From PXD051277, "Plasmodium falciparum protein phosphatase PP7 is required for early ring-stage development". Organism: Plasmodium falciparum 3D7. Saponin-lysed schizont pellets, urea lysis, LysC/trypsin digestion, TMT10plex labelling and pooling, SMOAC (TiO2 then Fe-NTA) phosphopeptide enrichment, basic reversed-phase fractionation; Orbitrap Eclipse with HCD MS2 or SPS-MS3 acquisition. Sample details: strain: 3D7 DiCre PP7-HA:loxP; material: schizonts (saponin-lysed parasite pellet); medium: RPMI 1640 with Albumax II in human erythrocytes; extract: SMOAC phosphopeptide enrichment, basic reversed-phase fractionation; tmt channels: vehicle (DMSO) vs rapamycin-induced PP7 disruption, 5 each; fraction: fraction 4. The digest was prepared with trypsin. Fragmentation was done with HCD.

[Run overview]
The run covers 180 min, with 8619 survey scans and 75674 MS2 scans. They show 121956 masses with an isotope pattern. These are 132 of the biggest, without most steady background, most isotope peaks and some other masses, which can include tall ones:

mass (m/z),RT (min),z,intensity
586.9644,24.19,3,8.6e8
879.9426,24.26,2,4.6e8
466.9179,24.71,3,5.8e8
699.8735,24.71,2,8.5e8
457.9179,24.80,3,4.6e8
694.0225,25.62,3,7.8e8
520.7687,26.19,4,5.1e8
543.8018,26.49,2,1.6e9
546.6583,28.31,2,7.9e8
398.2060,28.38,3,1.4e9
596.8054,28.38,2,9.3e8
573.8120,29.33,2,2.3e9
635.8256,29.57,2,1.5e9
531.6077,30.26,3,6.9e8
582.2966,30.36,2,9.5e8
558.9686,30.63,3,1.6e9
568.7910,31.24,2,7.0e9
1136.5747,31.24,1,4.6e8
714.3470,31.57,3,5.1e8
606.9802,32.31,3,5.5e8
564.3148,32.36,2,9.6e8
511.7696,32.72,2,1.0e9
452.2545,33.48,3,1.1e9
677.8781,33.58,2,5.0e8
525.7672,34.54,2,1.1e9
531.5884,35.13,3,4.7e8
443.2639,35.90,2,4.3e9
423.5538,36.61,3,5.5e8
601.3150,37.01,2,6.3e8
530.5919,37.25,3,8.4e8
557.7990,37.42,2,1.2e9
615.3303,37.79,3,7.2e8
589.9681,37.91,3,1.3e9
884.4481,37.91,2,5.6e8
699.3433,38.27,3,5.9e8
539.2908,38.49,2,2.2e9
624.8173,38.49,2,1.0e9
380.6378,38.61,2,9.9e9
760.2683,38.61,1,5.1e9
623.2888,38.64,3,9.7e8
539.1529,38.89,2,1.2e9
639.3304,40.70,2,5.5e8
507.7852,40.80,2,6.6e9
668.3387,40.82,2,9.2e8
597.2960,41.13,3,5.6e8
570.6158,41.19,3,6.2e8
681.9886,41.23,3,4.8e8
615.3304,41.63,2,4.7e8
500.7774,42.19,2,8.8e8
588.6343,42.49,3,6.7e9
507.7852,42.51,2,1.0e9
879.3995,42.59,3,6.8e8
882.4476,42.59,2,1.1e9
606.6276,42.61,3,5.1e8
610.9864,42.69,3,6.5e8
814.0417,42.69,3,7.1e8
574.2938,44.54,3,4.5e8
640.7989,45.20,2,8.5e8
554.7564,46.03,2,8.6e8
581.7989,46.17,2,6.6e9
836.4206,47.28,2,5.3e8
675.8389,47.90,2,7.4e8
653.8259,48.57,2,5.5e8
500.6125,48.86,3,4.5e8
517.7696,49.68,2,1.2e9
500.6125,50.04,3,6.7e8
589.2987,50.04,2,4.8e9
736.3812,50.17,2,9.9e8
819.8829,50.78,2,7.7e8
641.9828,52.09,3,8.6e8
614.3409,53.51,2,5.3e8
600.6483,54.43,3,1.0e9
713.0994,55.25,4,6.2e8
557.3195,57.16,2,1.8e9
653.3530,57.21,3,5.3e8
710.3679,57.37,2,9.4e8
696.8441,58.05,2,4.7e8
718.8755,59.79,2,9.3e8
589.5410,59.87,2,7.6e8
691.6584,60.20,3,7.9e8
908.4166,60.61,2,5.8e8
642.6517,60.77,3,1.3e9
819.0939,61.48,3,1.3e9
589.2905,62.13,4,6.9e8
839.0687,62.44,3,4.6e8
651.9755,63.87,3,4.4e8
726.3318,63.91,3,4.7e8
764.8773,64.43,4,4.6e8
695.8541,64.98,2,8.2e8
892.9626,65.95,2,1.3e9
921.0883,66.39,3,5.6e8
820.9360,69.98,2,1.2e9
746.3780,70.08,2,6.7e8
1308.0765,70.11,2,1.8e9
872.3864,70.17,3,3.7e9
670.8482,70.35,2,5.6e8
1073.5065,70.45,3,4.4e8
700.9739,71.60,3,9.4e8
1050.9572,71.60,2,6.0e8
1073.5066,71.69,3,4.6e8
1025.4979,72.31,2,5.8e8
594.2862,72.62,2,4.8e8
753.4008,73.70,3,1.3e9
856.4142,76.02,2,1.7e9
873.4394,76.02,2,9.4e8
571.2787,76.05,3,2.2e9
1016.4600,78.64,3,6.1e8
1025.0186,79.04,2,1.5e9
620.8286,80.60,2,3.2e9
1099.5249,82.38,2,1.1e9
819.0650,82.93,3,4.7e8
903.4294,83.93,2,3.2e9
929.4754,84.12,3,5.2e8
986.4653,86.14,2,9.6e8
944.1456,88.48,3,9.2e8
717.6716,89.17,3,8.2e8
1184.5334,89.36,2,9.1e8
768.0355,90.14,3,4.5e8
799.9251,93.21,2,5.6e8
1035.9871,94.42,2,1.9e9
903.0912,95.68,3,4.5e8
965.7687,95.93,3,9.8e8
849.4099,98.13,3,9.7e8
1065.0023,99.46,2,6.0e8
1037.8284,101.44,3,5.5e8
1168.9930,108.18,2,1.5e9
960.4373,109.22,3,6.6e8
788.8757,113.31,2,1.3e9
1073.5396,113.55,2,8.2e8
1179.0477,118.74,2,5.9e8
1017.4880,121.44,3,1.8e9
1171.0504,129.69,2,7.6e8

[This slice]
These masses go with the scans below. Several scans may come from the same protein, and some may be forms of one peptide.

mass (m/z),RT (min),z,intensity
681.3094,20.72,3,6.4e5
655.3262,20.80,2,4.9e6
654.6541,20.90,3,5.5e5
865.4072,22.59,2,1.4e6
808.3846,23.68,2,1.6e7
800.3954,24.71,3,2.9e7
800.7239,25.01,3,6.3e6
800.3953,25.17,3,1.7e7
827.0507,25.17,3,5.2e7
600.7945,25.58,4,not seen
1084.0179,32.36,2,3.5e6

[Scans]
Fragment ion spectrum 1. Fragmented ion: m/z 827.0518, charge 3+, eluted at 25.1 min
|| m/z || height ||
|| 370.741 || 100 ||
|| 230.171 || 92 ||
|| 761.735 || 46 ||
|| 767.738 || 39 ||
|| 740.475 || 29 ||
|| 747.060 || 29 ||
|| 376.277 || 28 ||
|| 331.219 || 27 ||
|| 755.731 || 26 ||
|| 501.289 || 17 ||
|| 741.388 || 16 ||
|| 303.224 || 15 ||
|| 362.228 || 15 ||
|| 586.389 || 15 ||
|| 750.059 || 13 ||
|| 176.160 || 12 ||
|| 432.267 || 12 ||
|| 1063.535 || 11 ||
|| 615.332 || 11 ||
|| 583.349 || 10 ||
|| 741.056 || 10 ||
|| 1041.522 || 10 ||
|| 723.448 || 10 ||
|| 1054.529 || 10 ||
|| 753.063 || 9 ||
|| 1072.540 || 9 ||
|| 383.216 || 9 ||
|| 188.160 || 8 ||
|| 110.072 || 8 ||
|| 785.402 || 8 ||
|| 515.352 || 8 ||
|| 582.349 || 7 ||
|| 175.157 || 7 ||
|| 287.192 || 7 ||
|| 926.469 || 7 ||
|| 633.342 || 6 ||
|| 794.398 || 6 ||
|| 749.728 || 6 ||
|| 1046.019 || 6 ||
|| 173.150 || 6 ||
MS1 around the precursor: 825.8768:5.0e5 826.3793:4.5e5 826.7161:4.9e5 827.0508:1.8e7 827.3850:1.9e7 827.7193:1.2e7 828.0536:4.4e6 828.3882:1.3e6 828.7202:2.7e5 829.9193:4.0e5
Peaks accounted for: {"y1+": 376.277, "y4+": 740.475, "y4++": 370.741, "b1+": 331.219, "b2+": 432.267, "y2-NH3+": 515.352, "y3-NH3+": 586.389, "y4-NH3+": 723.448, "y4-NH3++": 362.228, "y12-H3PO4++": 785.402, "b3-H3PO4+": 501.289, "b4-H3PO4+": 615.332, "a1+": 303.224, "parent-H3PO4+++": 794.398, "immonium H": 110.072, "tag ion": 230.171}
Interpretation: (tmt)-TTS(ph)NVS(ph)TNNTTNDHARK(tmt), probability 0.20 or (tmt)-TTS(ph)NVST(ph)NNTTNDHARK(tmt), probability 0.15 or (tmt)-TTS(ph)NVSTNNTT(ph)NDHARK(tmt), probability 0.10 or (tmt)-TTS(ph)NVSTNNT(ph)TNDHARK(tmt), probability 0.10 or something else, probability 0.45

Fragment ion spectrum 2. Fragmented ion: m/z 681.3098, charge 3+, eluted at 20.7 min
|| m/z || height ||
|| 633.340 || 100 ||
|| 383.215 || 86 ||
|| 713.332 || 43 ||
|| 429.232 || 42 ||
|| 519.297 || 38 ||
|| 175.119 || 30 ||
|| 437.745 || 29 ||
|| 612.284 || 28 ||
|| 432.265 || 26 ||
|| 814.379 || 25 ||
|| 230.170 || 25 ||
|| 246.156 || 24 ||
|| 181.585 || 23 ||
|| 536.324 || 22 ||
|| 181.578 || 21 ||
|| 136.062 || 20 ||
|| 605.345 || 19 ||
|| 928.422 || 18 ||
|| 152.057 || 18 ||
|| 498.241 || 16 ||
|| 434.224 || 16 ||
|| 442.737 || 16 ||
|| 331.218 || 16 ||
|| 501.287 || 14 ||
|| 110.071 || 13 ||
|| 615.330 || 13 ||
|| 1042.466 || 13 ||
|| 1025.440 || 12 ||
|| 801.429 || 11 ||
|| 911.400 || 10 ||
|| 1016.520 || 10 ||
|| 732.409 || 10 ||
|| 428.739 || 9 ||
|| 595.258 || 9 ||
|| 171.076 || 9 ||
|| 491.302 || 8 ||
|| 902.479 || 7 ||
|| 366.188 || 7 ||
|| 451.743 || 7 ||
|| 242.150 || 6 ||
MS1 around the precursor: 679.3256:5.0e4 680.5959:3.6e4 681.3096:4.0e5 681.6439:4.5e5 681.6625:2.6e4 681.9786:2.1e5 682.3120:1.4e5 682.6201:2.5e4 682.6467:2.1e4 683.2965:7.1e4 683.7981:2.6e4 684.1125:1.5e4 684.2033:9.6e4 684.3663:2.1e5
Peaks accounted for: {"y1+": 175.119, "y2+": 246.156, "y3+": 383.215, "y4+": 498.241, "y5+": 612.284, "y6+": 713.332, "y7+": 814.379, "y8+": 928.422, "y9+": 1042.466, "b1+": 331.218, "b2+": 432.265, "b3+": 519.297, "b4+": 633.340, "b5+": 732.409, "y3-NH3+": 366.188, "y5-NH3+": 595.258, "y8-NH3+": 911.400, "y9-NH3+": 1025.440, "b3-H2O+": 501.287, "b4-H2O+": 615.330, "b6-H3PO4+": 801.429, "b7-H3PO4+": 902.479, "b8-H3PO4+": 1016.520, "a3+": 491.302, "a4+": 605.345, "immonium H": 110.071, "tag ion": 230.170}
Interpretation: (tmt)-TTSNVS(ph)TNNTTNDHAR, probability 0.80 or (tmt)-TTSNVST(ph)NNTTNDHAR, probability 0.20

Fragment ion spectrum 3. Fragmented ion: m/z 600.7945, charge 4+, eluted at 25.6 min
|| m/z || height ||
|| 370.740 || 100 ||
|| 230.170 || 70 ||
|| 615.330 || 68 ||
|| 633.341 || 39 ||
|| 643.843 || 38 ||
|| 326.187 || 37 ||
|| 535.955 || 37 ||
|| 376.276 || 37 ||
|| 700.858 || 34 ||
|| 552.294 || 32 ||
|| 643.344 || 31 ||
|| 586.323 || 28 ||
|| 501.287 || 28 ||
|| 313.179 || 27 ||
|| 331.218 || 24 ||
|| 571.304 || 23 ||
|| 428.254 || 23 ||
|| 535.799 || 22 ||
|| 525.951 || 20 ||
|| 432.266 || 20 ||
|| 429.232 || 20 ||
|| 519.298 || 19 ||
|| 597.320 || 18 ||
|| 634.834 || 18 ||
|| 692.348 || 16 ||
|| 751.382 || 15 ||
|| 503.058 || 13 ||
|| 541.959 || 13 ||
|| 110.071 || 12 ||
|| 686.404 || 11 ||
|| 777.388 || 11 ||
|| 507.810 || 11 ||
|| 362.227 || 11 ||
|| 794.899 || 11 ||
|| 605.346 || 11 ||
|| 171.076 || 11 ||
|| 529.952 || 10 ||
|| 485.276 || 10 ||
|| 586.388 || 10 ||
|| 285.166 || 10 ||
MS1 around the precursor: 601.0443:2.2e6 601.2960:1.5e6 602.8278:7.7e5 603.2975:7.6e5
Peaks accounted for: {"y1+": 376.276, "y4++": 370.740, "y5++": 428.254, "y6++": 485.276, "y7++": 535.799, "y8++": 586.323, "y9++": 643.344, "y9+++": 429.232, "y10++": 700.858, "y11++": 751.382, "b1+": 331.218, "b2+": 432.266, "b3+": 519.298, "b4+": 633.341, "y3-NH3+": 586.388, "y4-NH3++": 362.227, "y9-NH3++": 634.834, "y10-NH3++": 692.348, "b3-H2O+": 501.287, "b4-H2O+": 615.330, "a4+": 605.346, "immonium H": 110.071, "tag ion": 230.170, "y9++ isotope": 643.843}
Interpretation: (tmt)-TTSNVS(ph)TN(deam)NTTNDHARK(tmt), probability 0.75 or (tmt)-TTSNVS(ph)TNN(deam)TTNDHARK(tmt), probability 0.15

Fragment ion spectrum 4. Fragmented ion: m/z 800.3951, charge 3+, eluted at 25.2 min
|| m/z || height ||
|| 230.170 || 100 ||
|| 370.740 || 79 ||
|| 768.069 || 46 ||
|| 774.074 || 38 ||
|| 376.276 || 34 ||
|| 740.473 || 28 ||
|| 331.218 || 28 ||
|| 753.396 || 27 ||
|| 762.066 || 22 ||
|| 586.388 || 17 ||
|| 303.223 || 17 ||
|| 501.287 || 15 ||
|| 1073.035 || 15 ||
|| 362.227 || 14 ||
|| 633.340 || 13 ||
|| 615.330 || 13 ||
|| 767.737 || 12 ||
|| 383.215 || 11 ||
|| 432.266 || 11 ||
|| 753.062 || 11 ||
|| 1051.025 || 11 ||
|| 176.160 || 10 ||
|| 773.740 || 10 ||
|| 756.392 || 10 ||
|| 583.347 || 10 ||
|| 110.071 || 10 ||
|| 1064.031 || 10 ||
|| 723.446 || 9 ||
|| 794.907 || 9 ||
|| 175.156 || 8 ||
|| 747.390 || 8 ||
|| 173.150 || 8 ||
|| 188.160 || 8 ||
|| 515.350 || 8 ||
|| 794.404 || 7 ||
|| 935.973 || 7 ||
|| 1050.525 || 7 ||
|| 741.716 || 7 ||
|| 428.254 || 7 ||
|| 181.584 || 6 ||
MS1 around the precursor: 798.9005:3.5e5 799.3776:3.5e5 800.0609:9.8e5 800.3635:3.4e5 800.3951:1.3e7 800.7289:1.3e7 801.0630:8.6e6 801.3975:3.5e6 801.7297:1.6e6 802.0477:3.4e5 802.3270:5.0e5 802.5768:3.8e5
Peaks accounted for: {"y1+": 376.276, "y4+": 740.473, "y4++": 370.740, "y5++": 428.254, "b1+": 331.218, "b2+": 432.266, "b4+": 633.340, "y2-NH3+": 515.350, "y3-NH3+": 586.388, "y4-NH3+": 723.446, "y4-NH3++": 362.227, "b3-H2O+": 501.287, "b4-H2O+": 615.330, "a1+": 303.223, "parent-H3PO4+++": 767.737, "immonium H": 110.071, "tag ion": 230.170}
Interpretation: (tmt)-TTSNVS(ph)TNNTTNDHARK(tmt), probability 0.30 or (tmt)-TTS(ph)NVSTNNTTNDHARK(tmt), probability 0.30 or (tmt)-TTSNVST(ph)NNTTNDHARK(tmt), probability 0.10 or (tmt)-TTSNVSTNNT(ph)TNDHARK(tmt), probability 0.10 or something else, probability 0.20

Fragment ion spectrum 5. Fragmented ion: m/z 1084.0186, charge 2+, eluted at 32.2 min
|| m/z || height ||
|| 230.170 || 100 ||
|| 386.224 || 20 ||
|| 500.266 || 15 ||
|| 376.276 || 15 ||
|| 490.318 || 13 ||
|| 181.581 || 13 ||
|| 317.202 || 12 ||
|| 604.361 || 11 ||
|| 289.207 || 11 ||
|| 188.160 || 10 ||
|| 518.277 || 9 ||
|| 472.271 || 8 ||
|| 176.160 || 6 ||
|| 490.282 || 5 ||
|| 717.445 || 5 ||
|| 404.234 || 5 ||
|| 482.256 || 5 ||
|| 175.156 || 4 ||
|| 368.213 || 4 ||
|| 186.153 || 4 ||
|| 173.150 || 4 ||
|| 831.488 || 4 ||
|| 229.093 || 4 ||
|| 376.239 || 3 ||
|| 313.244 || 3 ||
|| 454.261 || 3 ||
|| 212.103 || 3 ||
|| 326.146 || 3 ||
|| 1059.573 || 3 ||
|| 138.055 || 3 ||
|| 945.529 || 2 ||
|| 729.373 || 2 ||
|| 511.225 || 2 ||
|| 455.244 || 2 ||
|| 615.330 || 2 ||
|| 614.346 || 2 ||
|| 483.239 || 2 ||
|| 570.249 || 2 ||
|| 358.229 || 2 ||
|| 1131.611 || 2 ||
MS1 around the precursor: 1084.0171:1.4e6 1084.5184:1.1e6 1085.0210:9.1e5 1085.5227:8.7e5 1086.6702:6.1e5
Peaks accounted for: {"y1+": 376.276, "y2+": 490.318, "y3+": 604.361, "y4+": 717.445, "y5+": 831.488, "y6+": 945.529, "y7+": 1059.573, "b1+": 317.202, "b2-H3PO4+": 386.224, "b3-H3PO4+": 500.266, "a1+": 289.207, "a3+": 570.249, "internal-NPN": 326.146, "internal-PNNNA": 511.225, "tag ion": 230.170}
Interpretation: (tmt)-SS(ph)NPNNNANNNLNNK(tmt), probability 0.95

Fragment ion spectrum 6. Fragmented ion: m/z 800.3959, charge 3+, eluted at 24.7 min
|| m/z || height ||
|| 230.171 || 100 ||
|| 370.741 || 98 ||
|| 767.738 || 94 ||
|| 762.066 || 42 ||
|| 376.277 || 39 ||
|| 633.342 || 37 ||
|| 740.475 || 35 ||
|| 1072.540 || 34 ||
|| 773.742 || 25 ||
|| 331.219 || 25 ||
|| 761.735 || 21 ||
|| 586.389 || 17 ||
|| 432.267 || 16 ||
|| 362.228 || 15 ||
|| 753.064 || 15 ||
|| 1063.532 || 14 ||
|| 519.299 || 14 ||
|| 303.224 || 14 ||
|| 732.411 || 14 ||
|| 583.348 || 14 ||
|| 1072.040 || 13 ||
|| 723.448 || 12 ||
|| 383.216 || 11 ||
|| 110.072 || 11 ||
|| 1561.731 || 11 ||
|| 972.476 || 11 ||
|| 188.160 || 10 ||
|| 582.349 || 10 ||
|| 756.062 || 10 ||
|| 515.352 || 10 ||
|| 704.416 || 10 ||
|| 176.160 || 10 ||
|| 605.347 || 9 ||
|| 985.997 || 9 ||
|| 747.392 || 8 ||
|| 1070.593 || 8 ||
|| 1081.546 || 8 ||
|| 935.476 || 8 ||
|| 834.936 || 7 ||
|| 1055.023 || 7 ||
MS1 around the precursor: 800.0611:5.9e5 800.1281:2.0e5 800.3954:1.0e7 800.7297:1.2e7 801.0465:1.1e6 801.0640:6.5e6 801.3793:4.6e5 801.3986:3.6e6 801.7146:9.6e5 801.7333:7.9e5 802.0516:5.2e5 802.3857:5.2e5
Peaks accounted for: {"y1+": 376.277, "y4+": 740.475, "y4++": 370.741, "y7+": 1070.593, "b1+": 331.219, "b2+": 432.267, "b3+": 519.299, "b4+": 633.342, "b5+": 732.411, "y2-NH3+": 515.352, "y3-NH3+": 586.389, "y4-NH3+": 723.448, "y4-NH3++": 362.228, "y13-H3PO4++": 834.936, "y15-H3PO4++": 935.476, "y16-H3PO4++": 985.997, "b13-H3PO4+": 1561.731, "a1+": 303.224, "a4+": 605.347, "a5+": 704.416, "parent-H3PO4+++": 767.738, "immonium H": 110.072, "tag ion": 230.171}
Interpretation: (tmt)-TTSNVS(ph)TNNTTNDHARK(tmt), probability 0.40 or (tmt)-TTSNVSTNNT(ph)TNDHARK(tmt), probability 0.30 or (tmt)-TTSNVST(ph)NNTTNDHARK(tmt), probability 0.25

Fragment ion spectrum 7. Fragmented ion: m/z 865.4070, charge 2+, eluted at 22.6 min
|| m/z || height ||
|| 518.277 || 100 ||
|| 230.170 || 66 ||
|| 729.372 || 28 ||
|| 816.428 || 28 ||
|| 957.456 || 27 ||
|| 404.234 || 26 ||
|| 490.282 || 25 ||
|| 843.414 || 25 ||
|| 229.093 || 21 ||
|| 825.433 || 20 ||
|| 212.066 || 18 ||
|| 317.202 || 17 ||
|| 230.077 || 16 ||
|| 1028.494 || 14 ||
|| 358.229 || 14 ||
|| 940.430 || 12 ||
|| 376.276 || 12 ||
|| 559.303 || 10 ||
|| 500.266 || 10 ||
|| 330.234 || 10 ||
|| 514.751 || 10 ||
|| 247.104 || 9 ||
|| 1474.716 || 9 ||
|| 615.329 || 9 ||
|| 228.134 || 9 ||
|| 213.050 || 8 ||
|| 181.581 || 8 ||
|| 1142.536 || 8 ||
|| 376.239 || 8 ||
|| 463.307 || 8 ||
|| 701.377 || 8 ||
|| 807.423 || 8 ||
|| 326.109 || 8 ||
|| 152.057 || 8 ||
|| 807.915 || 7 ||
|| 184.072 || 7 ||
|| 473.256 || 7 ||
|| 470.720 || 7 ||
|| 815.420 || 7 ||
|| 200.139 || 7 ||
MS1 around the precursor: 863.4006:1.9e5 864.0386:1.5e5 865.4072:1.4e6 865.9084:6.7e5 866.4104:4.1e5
Peaks accounted for: {"y2+": 247.104, "b1+": 317.202, "b2+": 404.234, "b3+": 518.277, "b4+": 615.329, "b5+": 729.372, "b6+": 843.414, "b7+": 957.456, "b8+": 1028.494, "b9+": 1142.536, "y2-H2O+": 229.093, "y2-NH3+": 230.077, "b3-H2O+": 500.266, "b7-NH3+": 940.430, "a2+": 376.239, "a3+": 490.282, "a5+": 701.377, "a6+": 815.420, "internal-NL-CO": 200.139, "internal-NL": 228.134, "tag ion": 230.170}
Interpretation: (tmt)-SSNPNNNANNNLNN, probability 0.99

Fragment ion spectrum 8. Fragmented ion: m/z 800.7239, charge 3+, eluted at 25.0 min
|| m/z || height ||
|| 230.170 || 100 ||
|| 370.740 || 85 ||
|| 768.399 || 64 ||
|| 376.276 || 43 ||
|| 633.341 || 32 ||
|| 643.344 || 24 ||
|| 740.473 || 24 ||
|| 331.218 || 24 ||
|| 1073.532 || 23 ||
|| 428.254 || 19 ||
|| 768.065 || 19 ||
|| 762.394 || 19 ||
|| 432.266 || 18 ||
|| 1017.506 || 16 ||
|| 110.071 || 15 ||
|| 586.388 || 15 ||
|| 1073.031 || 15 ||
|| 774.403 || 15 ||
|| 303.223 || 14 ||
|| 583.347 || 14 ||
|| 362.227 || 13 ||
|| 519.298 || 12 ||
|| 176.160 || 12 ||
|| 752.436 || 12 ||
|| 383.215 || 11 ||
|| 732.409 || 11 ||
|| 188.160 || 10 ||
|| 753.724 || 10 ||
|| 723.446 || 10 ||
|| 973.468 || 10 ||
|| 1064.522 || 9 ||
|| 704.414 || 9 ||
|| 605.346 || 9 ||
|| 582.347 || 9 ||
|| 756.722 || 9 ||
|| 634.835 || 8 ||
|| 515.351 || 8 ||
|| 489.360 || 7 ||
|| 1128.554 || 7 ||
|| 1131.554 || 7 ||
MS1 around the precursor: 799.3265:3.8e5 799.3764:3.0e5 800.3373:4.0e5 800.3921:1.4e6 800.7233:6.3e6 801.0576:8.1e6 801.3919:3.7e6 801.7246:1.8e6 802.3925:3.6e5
Peaks accounted for: {"y1+": 376.276, "y4+": 740.473, "y4++": 370.740, "y5++": 428.254, "y9++": 643.344, "b1+": 331.218, "b2+": 432.266, "b3+": 519.298, "b4+": 633.341, "b5+": 732.409, "y2-NH3+": 515.351, "y3-NH3+": 586.388, "y4-NH3+": 723.446, "y4-NH3++": 362.227, "y9-NH3++": 634.835, "b8-H3PO4+": 1017.506, "b9-H3PO4+": 1131.554, "a1+": 303.223, "a4+": 605.346, "a5+": 704.414, "parent-H3PO4+++": 768.065, "immonium H": 110.071, "tag ion": 230.170}
Interpretation: (tmt)-TTSNVST(ph)N(deam)NTTNDHARK(tmt), probability 0.90

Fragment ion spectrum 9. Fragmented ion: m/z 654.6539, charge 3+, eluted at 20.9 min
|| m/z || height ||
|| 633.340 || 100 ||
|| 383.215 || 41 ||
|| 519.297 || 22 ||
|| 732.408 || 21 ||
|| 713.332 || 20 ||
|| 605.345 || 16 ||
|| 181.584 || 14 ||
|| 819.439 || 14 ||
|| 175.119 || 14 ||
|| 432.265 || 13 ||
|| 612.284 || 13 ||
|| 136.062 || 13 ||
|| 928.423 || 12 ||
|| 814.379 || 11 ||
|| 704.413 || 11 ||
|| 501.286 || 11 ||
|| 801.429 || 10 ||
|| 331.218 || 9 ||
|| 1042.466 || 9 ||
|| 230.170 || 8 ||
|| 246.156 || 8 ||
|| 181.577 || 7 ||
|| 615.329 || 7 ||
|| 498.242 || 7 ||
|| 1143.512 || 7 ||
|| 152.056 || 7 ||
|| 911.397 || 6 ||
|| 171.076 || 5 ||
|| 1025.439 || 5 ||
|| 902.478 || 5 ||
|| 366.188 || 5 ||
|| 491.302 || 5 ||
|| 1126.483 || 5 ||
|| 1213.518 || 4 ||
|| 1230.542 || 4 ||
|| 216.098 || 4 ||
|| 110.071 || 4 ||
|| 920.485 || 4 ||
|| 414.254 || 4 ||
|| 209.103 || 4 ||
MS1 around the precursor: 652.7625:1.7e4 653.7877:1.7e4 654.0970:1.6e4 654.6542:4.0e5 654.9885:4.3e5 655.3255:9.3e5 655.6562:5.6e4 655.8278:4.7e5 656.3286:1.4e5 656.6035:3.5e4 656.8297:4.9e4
Relative to scan 8, the neutral mass is about 438.21 Da lighter. Recurring here: that scan's b1+, b2+, b3+, b4+ and b5+.
Peaks accounted for: {"y1+": 175.119, "y2+": 246.156, "y3+": 383.215, "y4+": 498.242, "y5+": 612.284, "y6+": 713.332, "y7+": 814.379, "y8+": 928.423, "y9+": 1042.466, "y10+": 1143.512, "y11+": 1230.542, "b1+": 331.218, "b2+": 432.265, "b3+": 519.297, "b4+": 633.340, "b5+": 732.408, "b6+": 819.439, "b7+": 920.485, "y3-NH3+": 366.188, "y8-NH3+": 911.397, "y9-NH3+": 1025.439, "y10-NH3+": 1126.483, "y11-NH3+": 1213.518, "b2-H2O+": 414.254, "b3-H2O+": 501.286, "b4-H2O+": 615.329, "b6-H2O+": 801.429, "b7-H2O+": 902.478, "a3+": 491.302, "a4+": 605.345, "a5+": 704.413, "internal-HA": 209.103, "internal-TN": 216.098, "immonium H": 110.071, "tag ion": 230.170}
Interpretation: (tmt)-TTSNVSTNNTTNDHAR, probability 0.99

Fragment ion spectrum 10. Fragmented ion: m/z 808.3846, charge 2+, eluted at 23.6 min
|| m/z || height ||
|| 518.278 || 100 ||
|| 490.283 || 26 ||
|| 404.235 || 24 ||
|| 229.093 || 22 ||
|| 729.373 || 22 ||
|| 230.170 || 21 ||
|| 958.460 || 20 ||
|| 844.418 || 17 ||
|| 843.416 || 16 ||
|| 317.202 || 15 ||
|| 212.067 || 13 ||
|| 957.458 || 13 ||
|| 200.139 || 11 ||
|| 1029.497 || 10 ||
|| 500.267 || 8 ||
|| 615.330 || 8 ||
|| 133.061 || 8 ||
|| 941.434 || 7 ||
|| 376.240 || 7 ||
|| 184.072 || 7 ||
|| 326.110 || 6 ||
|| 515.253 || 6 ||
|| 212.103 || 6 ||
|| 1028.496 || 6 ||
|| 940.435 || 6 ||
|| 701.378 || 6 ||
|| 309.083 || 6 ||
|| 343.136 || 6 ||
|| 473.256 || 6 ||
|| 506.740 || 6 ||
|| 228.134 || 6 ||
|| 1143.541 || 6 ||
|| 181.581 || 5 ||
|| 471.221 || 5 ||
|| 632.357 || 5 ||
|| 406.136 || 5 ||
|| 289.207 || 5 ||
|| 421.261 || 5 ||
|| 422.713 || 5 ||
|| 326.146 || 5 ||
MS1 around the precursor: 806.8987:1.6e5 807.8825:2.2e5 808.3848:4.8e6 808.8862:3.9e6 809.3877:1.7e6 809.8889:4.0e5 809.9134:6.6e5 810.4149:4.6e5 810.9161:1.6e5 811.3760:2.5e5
Relative to scan 7, this peptide measures about 114.04 Da lighter. Shared peaks include scan 7's b1+, b2+, b3+, b4+, b5+, b6+, b7+ and b8+. Moved by the same mass: scan 7's y2+ to 133.061 (y1+ here).
Peaks accounted for: {"y1+": 133.061, "b1+": 317.202, "b2+": 404.235, "b3+": 518.278, "b4+": 615.330, "b5+": 729.373, "b6+": 843.416, "b7+": 957.458, "b8+": 1028.496, "y2-H2O+": 228.134, "b3-H2O+": 500.267, "b7-NH3+": 940.435, "a1+": 289.207, "a2+": 376.240, "a3+": 490.283, "a5+": 701.378, "internal-NP": 212.103, "internal-NN": 229.093, "internal-NPN": 326.146, "internal-NNN": 343.136, "tag ion": 230.170, "b6+ isotope": 844.418, "b7-NH3+ isotope": 941.434}
Interpretation: (tmt)-SSNPNNNANNNLN, probability 0.99

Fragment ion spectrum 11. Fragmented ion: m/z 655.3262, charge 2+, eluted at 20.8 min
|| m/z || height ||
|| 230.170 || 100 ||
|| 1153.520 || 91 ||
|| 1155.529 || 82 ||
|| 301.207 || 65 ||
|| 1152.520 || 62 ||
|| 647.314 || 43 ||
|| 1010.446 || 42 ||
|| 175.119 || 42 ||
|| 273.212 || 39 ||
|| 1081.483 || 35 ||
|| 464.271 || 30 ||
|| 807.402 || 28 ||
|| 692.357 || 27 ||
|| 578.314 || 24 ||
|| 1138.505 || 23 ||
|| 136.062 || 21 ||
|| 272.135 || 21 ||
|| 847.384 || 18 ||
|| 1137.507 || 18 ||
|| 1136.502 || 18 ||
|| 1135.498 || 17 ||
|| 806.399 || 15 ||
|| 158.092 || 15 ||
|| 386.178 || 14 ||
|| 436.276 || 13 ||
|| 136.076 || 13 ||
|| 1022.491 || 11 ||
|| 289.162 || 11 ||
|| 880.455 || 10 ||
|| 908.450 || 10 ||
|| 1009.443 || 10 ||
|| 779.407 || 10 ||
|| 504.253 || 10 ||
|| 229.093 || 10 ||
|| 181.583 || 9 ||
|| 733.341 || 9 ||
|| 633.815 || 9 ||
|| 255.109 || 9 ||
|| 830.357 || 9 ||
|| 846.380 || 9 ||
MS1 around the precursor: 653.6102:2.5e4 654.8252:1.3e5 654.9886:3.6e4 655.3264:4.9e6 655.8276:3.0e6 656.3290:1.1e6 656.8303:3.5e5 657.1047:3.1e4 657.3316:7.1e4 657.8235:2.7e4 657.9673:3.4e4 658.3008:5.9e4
Peaks accounted for: {"y1+": 175.119, "y2+": 289.162, "y4+": 504.253, "y7+": 846.380, "y8+": 1009.443, "b1+": 301.207, "b2+": 464.271, "b3+": 578.314, "b4+": 692.357, "b5+": 806.399, "y1-NH3+": 158.092, "y2-NH3+": 272.135, "y3-NH3+": 386.178, "a1+": 273.212, "a2+": 436.276, "immonium Y": 136.076, "tag ion": 230.170}
Interpretation: (tmt)-AYNNNTNNR, probability 0.99

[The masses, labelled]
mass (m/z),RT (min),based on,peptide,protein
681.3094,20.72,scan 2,(tmt)-TTSNVS(ph)TNNTTNDHAR (site uncertain),Uncharacterized protein (Q8IIK7)
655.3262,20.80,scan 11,(tmt)-AYNNNTNNR,Uncharacterized protein (Q8IIK7)
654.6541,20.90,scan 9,(tmt)-TTSNVSTNNTTNDHAR,Uncharacterized protein (Q8IIK7)
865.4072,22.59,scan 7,(tmt)-SSNPNNNANNNLNN,Uncharacterized protein (Q8IIK7)
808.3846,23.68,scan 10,(tmt)-SSNPNNNANNNLN,Uncharacterized protein (Q8IIK7)
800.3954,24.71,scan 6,(tmt)-TTSNVS(ph)TNNTTNDHARK(tmt) (site uncertain),Uncharacterized protein (Q8IIK7)
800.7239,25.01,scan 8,(tmt)-TTSNVST(ph)N(deam)NTTNDHARK(tmt),Uncharacterized protein (Q8IIK7)
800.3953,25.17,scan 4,(tmt)-TTSNVS(ph)TNNTTNDHARK(tmt) (only a guess),"Uncharacterized protein (Q8IIK7), if the peptide is right"
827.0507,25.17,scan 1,(tmt)-TTS(ph)NVS(ph)TNNTTNDHARK(tmt) (only a guess),"Uncharacterized protein (Q8IIK7), if the peptide is right"
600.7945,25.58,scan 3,(tmt)-TTSNVS(ph)TN(deam)NTTNDHARK(tmt) (uncertain),Uncharacterized protein (Q8IIK7)
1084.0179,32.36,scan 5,(tmt)-SS(ph)NPNNNANNNLNNK(tmt),Uncharacterized protein (Q8IIK7)

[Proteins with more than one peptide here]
- Scans 2, 3, 5, 6, 7, 8, 9, 10 and 11: 6 peptides of Uncharacterized protein (PF3D7_1115800, Q8IIK7). These scans cover residues 16-24, 83-97 and 163-179 of its 304 residues. Scans 1 and 4 may belong here too.